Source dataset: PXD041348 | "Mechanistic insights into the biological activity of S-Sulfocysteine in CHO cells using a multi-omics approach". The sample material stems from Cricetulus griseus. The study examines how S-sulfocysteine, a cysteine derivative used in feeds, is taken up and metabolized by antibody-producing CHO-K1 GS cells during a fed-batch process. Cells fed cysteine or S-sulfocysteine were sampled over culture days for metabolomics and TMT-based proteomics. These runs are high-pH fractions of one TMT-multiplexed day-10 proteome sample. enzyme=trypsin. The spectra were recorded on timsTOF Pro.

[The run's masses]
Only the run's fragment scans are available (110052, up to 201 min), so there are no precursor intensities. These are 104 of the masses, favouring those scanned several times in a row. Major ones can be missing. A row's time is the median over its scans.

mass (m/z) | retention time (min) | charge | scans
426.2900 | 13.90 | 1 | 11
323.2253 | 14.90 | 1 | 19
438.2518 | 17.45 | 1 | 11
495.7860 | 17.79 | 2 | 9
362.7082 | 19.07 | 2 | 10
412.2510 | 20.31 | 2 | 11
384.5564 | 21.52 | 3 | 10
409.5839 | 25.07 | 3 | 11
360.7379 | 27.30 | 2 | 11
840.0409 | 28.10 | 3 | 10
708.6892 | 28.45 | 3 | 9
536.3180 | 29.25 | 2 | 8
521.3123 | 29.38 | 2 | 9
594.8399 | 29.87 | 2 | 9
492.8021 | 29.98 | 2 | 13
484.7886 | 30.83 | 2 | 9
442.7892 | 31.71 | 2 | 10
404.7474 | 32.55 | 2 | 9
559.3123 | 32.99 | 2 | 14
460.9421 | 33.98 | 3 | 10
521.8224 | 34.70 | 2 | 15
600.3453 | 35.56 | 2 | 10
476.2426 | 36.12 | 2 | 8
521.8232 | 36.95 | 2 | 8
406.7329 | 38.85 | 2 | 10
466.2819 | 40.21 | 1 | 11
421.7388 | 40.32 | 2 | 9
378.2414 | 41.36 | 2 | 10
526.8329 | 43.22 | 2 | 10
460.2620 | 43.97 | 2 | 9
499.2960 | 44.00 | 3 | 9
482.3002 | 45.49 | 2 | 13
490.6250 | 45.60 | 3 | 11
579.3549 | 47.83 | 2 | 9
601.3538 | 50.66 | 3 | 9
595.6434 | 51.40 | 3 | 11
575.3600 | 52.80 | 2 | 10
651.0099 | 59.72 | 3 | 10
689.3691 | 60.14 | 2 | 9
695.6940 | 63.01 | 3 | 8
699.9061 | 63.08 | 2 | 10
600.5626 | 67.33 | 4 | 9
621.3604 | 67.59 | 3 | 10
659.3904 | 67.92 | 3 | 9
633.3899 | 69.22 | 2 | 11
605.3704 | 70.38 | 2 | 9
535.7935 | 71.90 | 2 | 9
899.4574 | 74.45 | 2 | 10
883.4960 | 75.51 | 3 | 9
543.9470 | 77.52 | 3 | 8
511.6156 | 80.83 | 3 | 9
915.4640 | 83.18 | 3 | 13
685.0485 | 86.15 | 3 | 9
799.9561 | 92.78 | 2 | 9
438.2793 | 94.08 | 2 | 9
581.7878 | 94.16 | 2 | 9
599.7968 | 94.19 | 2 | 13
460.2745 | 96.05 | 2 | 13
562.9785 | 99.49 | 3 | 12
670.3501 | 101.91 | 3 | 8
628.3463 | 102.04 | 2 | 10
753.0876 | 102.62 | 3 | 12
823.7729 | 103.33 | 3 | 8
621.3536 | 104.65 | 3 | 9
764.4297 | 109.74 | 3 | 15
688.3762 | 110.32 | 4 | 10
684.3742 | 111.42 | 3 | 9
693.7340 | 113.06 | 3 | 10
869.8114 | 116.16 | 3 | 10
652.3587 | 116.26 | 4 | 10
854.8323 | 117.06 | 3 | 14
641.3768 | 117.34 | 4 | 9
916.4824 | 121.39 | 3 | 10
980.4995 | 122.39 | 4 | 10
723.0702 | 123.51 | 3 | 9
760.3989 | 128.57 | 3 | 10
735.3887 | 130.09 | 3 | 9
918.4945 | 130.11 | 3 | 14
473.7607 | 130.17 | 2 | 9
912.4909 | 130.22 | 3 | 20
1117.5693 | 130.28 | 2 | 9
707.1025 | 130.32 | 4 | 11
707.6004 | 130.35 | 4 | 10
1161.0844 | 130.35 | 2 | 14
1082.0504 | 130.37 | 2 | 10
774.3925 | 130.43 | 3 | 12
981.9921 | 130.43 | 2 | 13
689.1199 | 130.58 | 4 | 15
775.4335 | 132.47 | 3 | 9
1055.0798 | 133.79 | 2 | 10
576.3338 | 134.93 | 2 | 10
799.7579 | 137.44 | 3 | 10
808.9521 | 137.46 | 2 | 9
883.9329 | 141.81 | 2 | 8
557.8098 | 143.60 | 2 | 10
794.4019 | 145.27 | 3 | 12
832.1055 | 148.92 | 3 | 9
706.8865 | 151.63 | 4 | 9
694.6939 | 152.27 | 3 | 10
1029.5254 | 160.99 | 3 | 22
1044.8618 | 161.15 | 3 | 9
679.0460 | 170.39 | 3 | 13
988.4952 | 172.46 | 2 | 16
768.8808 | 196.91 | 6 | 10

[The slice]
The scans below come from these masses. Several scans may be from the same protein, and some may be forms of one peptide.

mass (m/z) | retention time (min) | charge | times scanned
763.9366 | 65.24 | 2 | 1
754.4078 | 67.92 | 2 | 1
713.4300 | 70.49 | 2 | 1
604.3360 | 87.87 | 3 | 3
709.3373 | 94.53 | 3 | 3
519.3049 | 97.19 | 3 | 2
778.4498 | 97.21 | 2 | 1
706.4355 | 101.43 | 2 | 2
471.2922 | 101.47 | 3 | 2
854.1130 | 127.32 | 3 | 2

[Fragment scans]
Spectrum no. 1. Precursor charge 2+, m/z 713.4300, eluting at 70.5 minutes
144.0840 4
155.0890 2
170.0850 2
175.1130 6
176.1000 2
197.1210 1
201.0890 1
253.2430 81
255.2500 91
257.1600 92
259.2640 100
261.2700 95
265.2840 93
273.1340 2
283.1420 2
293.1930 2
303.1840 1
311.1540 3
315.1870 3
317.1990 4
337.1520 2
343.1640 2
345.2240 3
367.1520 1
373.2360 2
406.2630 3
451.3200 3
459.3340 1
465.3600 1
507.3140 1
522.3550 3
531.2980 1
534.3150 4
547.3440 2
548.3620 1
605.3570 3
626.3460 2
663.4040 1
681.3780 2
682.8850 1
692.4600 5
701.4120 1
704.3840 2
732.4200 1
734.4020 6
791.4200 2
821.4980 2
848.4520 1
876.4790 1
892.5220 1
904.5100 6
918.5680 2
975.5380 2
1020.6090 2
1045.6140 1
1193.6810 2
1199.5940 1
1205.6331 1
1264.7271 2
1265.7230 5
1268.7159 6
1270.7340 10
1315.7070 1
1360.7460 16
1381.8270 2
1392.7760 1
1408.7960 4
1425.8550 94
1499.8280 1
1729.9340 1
Explained peaks:
451.3200: y1 +K(+304.21)
522.3550: y2 +A
692.4600: y4 +GL
821.4980: y5 +E
1020.6090: y8 +GAA
406.2630: b1 +(+304.21)-T
534.3150: b3 +GA
605.3570: b4 +A
734.4020: b5 +E
791.4200: b6 +G
904.5100: b7 +L
975.5380: b8 +A
1425.8550: p
Peptide call: (+304.21)-TGAAEGLAK(+304.21)
Estimated confidence: 90%

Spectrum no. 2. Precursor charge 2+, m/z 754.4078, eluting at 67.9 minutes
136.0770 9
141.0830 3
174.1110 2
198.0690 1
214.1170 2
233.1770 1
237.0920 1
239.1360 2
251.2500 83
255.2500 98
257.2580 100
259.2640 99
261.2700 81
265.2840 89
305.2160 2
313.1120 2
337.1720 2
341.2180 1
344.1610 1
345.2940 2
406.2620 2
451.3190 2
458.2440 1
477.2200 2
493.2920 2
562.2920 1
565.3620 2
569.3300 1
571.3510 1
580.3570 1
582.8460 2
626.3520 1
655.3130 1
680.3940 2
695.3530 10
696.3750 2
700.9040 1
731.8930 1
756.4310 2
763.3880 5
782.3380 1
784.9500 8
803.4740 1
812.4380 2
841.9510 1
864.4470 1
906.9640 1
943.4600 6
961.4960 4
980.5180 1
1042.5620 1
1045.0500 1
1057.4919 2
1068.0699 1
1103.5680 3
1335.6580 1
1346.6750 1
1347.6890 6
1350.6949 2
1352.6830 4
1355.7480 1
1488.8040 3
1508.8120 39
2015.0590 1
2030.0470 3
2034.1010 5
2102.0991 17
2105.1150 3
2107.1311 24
Explained peaks:
451.3190: y1 +K(+304.21)
565.3620: y2 +N
680.3940: y3 +D
406.2620: b1 +(+304.21)-T
569.3300: b2 +Y
626.3520: b3 +G
943.4600: b6 +AMD
1057.4919: b7 +N
864.4470: y5-H2O
136.0770: imm Y
305.2160: intact tag
Peptide call: (+304.21)-TYGAMDNK(+304.21)
Estimated confidence: 90%

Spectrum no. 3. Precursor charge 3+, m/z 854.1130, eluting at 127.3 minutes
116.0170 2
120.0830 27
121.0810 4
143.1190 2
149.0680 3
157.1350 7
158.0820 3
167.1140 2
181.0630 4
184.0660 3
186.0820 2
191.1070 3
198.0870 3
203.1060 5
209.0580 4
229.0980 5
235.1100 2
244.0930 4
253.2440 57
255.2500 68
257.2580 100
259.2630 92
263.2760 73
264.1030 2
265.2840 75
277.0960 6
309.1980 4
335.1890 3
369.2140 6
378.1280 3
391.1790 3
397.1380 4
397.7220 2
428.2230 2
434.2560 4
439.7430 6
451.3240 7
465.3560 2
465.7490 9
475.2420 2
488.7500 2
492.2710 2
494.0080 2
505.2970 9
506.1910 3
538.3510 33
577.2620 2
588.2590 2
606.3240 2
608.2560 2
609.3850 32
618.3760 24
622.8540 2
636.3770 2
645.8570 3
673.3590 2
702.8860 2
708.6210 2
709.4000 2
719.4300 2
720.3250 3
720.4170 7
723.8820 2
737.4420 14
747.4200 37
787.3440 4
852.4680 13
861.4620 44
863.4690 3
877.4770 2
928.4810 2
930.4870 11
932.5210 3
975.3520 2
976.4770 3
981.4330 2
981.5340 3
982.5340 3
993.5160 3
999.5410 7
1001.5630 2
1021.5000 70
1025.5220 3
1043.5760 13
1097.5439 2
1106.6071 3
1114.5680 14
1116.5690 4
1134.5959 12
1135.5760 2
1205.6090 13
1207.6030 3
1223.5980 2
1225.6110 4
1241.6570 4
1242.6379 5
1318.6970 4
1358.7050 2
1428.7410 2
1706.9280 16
Explained peaks:
451.3240: y1 +K(+304.21)
538.3510: y2 +S
609.3850: y3 +A
737.4420: y4 +Q
852.4680: y5 +D
999.5410: y6 +F
1114.5680: y7 +D
1242.6379: y8 +Q
434.2560: b1 +(+304.21)-E
505.2970: b2 +A
618.3760: b3 +L
747.4200: b4 +E
861.4620: b5 +N
1021.5000: b6 +C(+57.02)
1134.5959: b7 +I
1205.6090: b8 +A
1318.6970: b9 +I
719.4300: y4-H2O
720.4170: y4-NH3
981.5340: y6-H2O
982.5340: y6-NH3
1097.5439: y7-NH3
1225.6110: y8-NH3
1116.5690: b7-H2O
1428.7410: b10-H2O
378.1280: internal DFD
506.1910: internal QDFD
120.0830: imm F
Peptide call: (+304.21)-EALENC(+57.02)IAIQDFDQASK(+304.21)
Estimated confidence: 99%

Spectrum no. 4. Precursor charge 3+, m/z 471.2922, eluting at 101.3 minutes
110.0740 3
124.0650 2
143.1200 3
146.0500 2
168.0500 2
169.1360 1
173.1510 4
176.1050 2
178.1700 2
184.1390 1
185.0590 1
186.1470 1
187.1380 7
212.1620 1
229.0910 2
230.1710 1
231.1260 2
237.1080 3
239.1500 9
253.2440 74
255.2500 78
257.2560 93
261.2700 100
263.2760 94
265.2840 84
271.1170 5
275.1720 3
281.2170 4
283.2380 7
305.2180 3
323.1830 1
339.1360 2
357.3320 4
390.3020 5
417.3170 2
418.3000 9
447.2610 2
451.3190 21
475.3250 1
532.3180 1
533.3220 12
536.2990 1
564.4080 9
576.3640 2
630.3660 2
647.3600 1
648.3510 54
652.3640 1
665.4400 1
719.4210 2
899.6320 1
Explained peaks:
451.3190: y1 +K(+304.21)
564.4080: y2 +I
665.4400: y3 +T
418.3000: b1 +(+304.21)-I
533.3220: b2 +D
648.3510: b3 +D
390.3020: a1
Peptide call: (+304.21)-IDDVTIK(+304.21)
Estimated confidence: 95%

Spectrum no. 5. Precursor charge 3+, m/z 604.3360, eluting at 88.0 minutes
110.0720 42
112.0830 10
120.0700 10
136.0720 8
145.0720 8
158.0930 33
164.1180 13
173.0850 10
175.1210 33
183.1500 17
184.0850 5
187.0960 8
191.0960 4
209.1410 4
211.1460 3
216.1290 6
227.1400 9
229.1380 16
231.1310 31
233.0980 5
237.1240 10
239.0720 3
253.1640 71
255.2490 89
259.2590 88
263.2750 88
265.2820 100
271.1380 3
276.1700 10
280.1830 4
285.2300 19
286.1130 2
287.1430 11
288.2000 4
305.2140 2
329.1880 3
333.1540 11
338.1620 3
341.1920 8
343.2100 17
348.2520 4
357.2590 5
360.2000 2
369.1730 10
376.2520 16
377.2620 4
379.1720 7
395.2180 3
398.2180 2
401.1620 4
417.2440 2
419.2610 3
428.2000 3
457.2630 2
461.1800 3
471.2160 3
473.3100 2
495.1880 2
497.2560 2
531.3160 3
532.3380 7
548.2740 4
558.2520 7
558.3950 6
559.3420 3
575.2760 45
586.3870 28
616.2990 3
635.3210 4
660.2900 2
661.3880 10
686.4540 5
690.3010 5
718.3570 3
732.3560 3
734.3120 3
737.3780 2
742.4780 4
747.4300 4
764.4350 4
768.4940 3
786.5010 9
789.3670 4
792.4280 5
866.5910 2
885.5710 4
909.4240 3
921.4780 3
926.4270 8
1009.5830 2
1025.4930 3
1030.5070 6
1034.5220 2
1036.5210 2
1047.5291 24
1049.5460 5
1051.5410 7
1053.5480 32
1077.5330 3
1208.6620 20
Explained peaks:
175.1210: y1 +R
276.1700: y2 +T
575.2760: y5 +PSD
690.3010: y6 +D
789.3670: y7 +V
926.4270: y8 +H
1025.4930: y9 +V
376.2520: b1 +(+304.21)-A
473.3100: b2 +P
586.3870: b3 +I
786.5010: b5 +VT
885.5710: b6 +V
158.0930: y1-NH3
187.0960: y3-H2O++
558.2520: y5-NH3
909.4240: y8-NH3
768.4940: b5-H2O
348.2520: a1
558.3950: a3
110.0720: imm H
305.2140: intact tag
Peptide call: (+304.21)-APIVTVHVDPSDTR
Estimated confidence: 99%

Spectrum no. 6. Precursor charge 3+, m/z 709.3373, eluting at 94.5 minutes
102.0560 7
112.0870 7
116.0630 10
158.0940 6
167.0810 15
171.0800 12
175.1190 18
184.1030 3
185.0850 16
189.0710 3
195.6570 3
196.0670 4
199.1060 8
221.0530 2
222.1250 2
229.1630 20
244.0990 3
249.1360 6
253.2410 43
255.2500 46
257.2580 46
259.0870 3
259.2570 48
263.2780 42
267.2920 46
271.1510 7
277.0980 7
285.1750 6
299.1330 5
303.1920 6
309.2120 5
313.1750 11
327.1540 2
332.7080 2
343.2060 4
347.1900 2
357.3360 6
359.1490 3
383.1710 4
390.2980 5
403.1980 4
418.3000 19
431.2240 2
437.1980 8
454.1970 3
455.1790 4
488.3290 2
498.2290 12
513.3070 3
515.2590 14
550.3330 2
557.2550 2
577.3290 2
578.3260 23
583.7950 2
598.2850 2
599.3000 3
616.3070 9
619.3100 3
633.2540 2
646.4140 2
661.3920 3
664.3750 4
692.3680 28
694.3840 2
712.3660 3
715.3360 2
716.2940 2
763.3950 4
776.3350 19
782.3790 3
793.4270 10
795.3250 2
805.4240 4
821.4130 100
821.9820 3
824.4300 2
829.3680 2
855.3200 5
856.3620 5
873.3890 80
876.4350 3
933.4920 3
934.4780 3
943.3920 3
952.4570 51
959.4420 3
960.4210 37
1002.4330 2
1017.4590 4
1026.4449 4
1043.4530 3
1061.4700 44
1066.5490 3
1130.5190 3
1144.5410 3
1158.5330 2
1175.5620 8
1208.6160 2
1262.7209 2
Explained peaks:
175.1190: y1 +R
515.2590: y4 +PEN
616.3070: y5 +T
776.3350: y6 +C(+57.02)
873.3890: y7 +P
437.1980: y7++
960.4210: y8 +S
1061.4700: y9 +T
418.3000: b1 +(+304.21)-I
578.3260: b2 +C(+57.02)
692.3680: b3 +N
821.4130: b4 +E
952.4570: b5 +M
158.0940: y1-NH3
271.1510: y2-H2O
498.2290: y4-NH3
856.3620: y7-NH3
943.3920: y8-NH3
1043.4530: y9-H2O
550.3330: a2
664.3750: a3
199.1060: internal TP
102.0560: imm E
112.0870: imm R-NH3
Peptide call: (+304.21)-IC(+57.02)NEMLTSPC(+57.02)TPENR
Estimated confidence: 99%

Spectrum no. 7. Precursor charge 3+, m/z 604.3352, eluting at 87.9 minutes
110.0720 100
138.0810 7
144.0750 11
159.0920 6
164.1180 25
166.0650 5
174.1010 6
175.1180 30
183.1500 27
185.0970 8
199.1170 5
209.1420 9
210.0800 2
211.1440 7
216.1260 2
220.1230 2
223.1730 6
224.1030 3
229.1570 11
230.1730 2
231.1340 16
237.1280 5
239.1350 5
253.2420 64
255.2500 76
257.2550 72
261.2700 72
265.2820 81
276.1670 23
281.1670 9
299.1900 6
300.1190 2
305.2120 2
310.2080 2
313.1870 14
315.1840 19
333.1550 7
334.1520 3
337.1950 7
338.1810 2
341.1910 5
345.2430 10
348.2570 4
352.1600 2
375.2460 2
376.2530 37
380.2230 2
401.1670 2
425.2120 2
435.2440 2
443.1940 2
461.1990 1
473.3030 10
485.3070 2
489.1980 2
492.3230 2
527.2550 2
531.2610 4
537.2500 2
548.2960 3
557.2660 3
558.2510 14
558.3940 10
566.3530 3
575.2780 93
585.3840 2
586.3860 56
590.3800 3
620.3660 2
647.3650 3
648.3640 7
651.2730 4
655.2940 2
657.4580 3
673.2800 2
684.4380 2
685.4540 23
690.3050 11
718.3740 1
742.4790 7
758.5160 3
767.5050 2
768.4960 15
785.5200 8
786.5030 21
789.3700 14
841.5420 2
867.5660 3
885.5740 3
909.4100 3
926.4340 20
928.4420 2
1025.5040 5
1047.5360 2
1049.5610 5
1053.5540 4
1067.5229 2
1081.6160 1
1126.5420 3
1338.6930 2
The same precursor as scan 5 and at about the same time. The peaks in common include scan 5's b6, y1, y2, y5, y6, y7, y8 and y9.
Explained peaks:
175.1180: y1 +R
276.1670: y2 +T
575.2780: y5 +PSD
690.3050: y6 +D
789.3700: y7 +V
926.4340: y8 +H
1025.5040: y9 +V
1126.5420: y10 +T
1338.6930: y12 +IV
718.3740: y13++ +P
376.2530: b1 +(+304.21)-A
473.3030: b2 +P
586.3860: b3 +I
685.4540: b4 +V
786.5030: b5 +T
885.5740: b6 +V
461.1990: y4-NH3
557.2660: y5-H2O
558.2510: y5-NH3
673.2800: y6-NH3
909.4100: y8-NH3
768.4960: b5-H2O
867.5660: b6-H2O
348.2570: a1
558.3940: a3
657.4580: a4
183.1500: internal PI-CO
211.1440: internal PI
300.1190: internal DPS
338.1810: internal TVH
352.1600: internal HVD
401.1670: internal PSDT
110.0720: imm H
305.2120: intact tag
Peptide call: (+304.21)-APIVTVHVDPSDTR
Estimated confidence: 99%

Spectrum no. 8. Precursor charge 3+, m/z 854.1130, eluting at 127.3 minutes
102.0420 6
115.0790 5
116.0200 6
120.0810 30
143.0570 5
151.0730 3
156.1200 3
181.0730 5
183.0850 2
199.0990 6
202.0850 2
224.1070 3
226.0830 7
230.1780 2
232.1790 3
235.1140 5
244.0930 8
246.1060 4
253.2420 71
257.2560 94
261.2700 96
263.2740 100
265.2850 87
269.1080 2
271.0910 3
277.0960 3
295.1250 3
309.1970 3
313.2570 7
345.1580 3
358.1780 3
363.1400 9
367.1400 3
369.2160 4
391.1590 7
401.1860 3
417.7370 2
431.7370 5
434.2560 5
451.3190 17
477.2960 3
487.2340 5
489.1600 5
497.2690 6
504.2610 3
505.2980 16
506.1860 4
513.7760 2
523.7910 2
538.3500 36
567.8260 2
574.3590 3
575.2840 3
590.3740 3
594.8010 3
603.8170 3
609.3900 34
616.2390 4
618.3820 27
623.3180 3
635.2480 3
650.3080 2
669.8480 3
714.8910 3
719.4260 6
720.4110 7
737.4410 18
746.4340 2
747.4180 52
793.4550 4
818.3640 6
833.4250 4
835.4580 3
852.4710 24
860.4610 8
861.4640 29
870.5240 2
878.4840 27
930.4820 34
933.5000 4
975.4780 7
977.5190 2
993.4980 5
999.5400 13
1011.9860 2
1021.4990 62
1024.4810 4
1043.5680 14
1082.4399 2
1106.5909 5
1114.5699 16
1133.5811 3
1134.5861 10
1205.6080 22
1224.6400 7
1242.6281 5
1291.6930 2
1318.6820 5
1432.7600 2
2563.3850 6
Same precursor as scan 3 and at about the same time. Shared peaks include that scan's y1, y2, y3, y4, y5, y6, y7 and y8.
Explained peaks:
451.3190: y1 +K(+304.21)
538.3500: y2 +S
609.3900: y3 +A
737.4410: y4 +Q
852.4710: y5 +D
999.5400: y6 +F
1114.5699: y7 +D
1242.6281: y8 +Q
434.2560: b1 +(+304.21)-E
505.2980: b2 +A
618.3820: b3 +L
747.4180: b4 +E
861.4640: b5 +N
1021.4990: b6 +C(+57.02)
1134.5861: b7 +I
1205.6080: b8 +A
1318.6820: b9 +I
719.4260: y4-H2O
720.4110: y4-NH3
835.4580: y5-NH3
417.7370: y5-H2O++
669.8480: y9-NH3++
477.2960: a2
590.3740: a3
993.4980: a6
345.1580: internal C(+57.02)IA
391.1590: internal QDF
506.1860: internal QDFD
120.0810: imm F
Peptide call: (+304.21)-EALENC(+57.02)IAIQDFDQASK(+304.21)
Estimated confidence: 99%

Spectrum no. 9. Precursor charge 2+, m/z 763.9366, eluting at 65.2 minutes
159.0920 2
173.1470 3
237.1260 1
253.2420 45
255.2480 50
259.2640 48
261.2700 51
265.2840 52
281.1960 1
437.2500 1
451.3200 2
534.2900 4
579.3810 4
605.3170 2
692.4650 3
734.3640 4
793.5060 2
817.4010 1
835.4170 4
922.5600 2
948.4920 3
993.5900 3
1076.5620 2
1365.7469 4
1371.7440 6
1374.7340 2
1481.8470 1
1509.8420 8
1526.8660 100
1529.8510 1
Explained peaks:
451.3200: y1 +K(+304.21)
579.3810: y2 +Q
692.4650: y3 +L
793.5060: y4 +T
922.5600: y5 +E
993.5900: y6 +A
534.2900: b2 +(+304.21)-ND
605.3170: b3 +A
734.3640: b4 +E
835.4170: b5 +T
948.4920: b6 +L
1076.5620: b7 +Q
817.4010: b5-H2O
1526.8660: p
Peptide call: (+304.21)-NDAETLQK(+304.21)
Estimated confidence: 90%

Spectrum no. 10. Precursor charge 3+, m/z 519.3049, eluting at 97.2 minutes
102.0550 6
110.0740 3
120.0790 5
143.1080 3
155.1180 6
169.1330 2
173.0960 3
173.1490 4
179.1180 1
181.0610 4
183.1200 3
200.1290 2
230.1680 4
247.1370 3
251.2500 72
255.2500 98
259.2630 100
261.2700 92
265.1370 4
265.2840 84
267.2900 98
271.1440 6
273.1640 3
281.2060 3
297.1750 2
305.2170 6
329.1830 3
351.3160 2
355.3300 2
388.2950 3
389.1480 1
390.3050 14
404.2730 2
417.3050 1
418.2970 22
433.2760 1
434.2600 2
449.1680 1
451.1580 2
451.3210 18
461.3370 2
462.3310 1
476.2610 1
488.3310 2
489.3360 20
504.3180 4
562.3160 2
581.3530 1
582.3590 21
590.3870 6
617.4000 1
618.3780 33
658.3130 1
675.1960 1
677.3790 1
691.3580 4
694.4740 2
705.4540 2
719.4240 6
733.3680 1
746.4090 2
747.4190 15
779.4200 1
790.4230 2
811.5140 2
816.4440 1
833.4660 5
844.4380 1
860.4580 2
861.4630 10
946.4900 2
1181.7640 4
Explained peaks:
451.3210: y1 +K(+304.21)
582.3590: y2 +M
418.2970: b1 +(+304.21)-I
489.3360: b2 +A
618.3780: b3 +E
747.4190: b4 +E
861.4630: b5 +N
844.4380: b5-NH3
390.3050: a1
461.3370: a2
590.3870: a3
719.4240: a4
833.4660: a5
102.0550: imm E
Peptide call: (+304.21)-IAEENIMK(+304.21)
Estimated confidence: 99%

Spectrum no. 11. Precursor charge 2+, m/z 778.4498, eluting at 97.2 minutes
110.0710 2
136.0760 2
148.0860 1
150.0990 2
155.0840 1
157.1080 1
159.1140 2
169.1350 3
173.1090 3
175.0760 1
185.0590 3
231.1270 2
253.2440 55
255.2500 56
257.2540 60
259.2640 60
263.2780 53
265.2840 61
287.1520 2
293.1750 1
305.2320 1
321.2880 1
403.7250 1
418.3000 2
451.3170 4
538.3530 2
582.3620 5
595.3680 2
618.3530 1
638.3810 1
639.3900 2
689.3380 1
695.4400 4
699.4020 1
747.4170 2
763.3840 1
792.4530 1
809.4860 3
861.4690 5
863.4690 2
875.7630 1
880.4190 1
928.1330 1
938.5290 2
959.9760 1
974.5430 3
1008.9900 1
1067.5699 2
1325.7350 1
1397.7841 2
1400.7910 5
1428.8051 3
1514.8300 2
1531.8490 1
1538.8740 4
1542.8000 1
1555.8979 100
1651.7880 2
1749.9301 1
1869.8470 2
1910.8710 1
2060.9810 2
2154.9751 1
Same neutral mass as scan 10, at another charge and at about the same time. The peaks in common include scan 10's b1, b4, b5, y1 and y2.
Explained peaks:
451.3170: y1 +K(+304.21)
582.3620: y2 +M
695.4400: y3 +I
809.4860: y4 +N
938.5290: y5 +E
1067.5699: y6 +E
418.3000: b1 +(+304.21)-I
747.4170: b4 +AEE
861.4690: b5 +N
974.5430: b6 +I
792.4530: y4-NH3
1555.8979: p
Peptide call: (+304.21)-IAEENIMK(+304.21)
Estimated confidence: 90%

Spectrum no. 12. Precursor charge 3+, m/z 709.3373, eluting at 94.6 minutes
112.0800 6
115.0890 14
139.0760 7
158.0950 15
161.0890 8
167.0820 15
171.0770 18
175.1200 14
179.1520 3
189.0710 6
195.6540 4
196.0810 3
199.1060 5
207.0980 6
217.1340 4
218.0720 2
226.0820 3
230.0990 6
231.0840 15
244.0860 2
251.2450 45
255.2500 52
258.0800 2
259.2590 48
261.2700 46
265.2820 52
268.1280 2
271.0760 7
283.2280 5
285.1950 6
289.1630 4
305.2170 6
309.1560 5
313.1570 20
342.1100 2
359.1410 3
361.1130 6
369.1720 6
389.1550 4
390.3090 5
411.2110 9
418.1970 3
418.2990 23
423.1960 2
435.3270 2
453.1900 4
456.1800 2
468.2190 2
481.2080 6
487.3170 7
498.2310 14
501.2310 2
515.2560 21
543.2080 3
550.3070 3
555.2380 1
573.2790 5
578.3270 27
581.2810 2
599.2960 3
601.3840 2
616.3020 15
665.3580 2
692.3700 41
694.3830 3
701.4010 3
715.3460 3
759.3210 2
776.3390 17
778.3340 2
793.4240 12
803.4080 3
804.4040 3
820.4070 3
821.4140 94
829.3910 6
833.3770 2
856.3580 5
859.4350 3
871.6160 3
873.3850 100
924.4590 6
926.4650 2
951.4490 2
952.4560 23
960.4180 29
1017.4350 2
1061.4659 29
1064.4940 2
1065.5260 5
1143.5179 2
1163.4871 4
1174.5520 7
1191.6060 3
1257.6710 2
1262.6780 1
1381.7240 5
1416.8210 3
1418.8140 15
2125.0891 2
The same precursor as scan 6 and at about the same time. The peaks in common include that scan's b5, y1, y4, y5, y6, y7, y8 and y9.
Explained peaks:
175.1200: y1 +R
289.1630: y2 +N
418.1970: y3 +E
515.2560: y4 +P
616.3020: y5 +T
776.3390: y6 +C(+57.02)
873.3850: y7 +P
960.4180: y8 +S
1061.4659: y9 +T
1174.5520: y10 +L
418.2990: b1 +(+304.21)-I
578.3270: b2 +C(+57.02)
692.3700: b3 +N
821.4140: b4 +E
952.4560: b5 +M
1065.5260: b6 +L
158.0950: y1-NH3
498.2310: y4-NH3
856.3580: y7-NH3
803.4080: b4-H2O
390.3090: a1
924.4590: a5
199.1060: internal TP
Peptide call: (+304.21)-IC(+57.02)NEMLTSPC(+57.02)TPENR
Estimated confidence: 99%

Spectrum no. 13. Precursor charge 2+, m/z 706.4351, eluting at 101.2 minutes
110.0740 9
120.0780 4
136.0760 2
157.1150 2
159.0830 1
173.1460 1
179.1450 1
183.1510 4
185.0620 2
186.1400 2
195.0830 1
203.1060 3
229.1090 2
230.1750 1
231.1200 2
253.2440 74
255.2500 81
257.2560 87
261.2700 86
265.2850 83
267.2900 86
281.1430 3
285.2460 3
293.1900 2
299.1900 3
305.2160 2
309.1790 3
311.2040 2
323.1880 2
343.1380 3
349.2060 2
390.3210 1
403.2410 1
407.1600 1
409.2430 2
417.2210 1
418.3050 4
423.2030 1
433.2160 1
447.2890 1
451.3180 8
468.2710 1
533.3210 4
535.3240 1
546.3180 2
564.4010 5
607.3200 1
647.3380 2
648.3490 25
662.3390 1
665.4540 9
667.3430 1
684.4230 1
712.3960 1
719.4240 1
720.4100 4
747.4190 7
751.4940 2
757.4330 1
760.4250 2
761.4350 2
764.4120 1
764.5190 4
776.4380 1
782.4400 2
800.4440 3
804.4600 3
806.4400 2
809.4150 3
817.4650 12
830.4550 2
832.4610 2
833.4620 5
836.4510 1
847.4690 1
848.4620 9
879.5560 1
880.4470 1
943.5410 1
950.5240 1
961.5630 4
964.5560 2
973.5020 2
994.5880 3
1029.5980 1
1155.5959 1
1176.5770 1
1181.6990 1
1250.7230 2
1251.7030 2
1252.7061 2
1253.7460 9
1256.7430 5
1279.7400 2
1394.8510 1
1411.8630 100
The same neutral mass as scan 4, in a different charge state and at about the same time. Shared peaks include that scan's b1, b2, b3, y1, y2 and y3.
Explained peaks:
451.3180: y1 +K(+304.21)
564.4010: y2 +I
665.4540: y3 +T
764.5190: y4 +V
879.5560: y5 +D
994.5880: y6 +D
418.3050: b1 +(+304.21)-I
533.3210: b2 +D
648.3490: b3 +D
747.4190: b4 +V
848.4620: b5 +T
961.5630: b6 +I
830.4550: b5-H2O
943.5410: b6-H2O
719.4240: a4
1411.8630: p
305.2160: intact tag
Peptide call: (+304.21)-IDDVTIK(+304.21)
Estimated confidence: 85%

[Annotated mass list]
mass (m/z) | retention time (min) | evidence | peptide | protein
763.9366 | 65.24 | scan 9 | (+304.21)-NDAETLQK(+304.21) | Ncapg
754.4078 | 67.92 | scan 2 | (+304.21)-TYGAMDNK(+304.21) | Ncapg
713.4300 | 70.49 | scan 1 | (+304.21)-TGAAEGLAK(+304.21) | Ncapg
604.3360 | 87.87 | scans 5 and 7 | (+304.21)-APIVTVHVDPSDTR | Ncapg
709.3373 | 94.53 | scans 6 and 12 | (+304.21)-IC(+57.02)NEMLTSPC(+57.02)TPENR | Ncapg
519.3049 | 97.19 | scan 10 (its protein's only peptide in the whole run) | (+304.21)-IAEENIMK(+304.21) | Fam50a (rests on one peptide)
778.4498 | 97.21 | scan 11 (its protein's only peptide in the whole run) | (+304.21)-IAEENIMK(+304.21) | Fam50a (rests on one peptide)
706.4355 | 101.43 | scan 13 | (+304.21)-IDDVTIK(+304.21) | Ncapg
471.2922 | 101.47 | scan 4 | (+304.21)-IDDVTIK(+304.21) | Ncapg
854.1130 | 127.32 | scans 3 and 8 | (+304.21)-EALENC(+57.02)IAIQDFDQASK(+304.21) | Ncapg

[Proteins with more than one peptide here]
- Scans 1, 2, 3, 4, 5, 6, 7, 8, 9, 12 and 13: 7 peptides of Condensin complex subunit 3 isoform X1 (Ncapg, A0A9J7EZH4). These scans cover residues 34-41, 470-483, 501-517, 549-556, 629-635, 706-714 and 831-845 of its 1003 residues.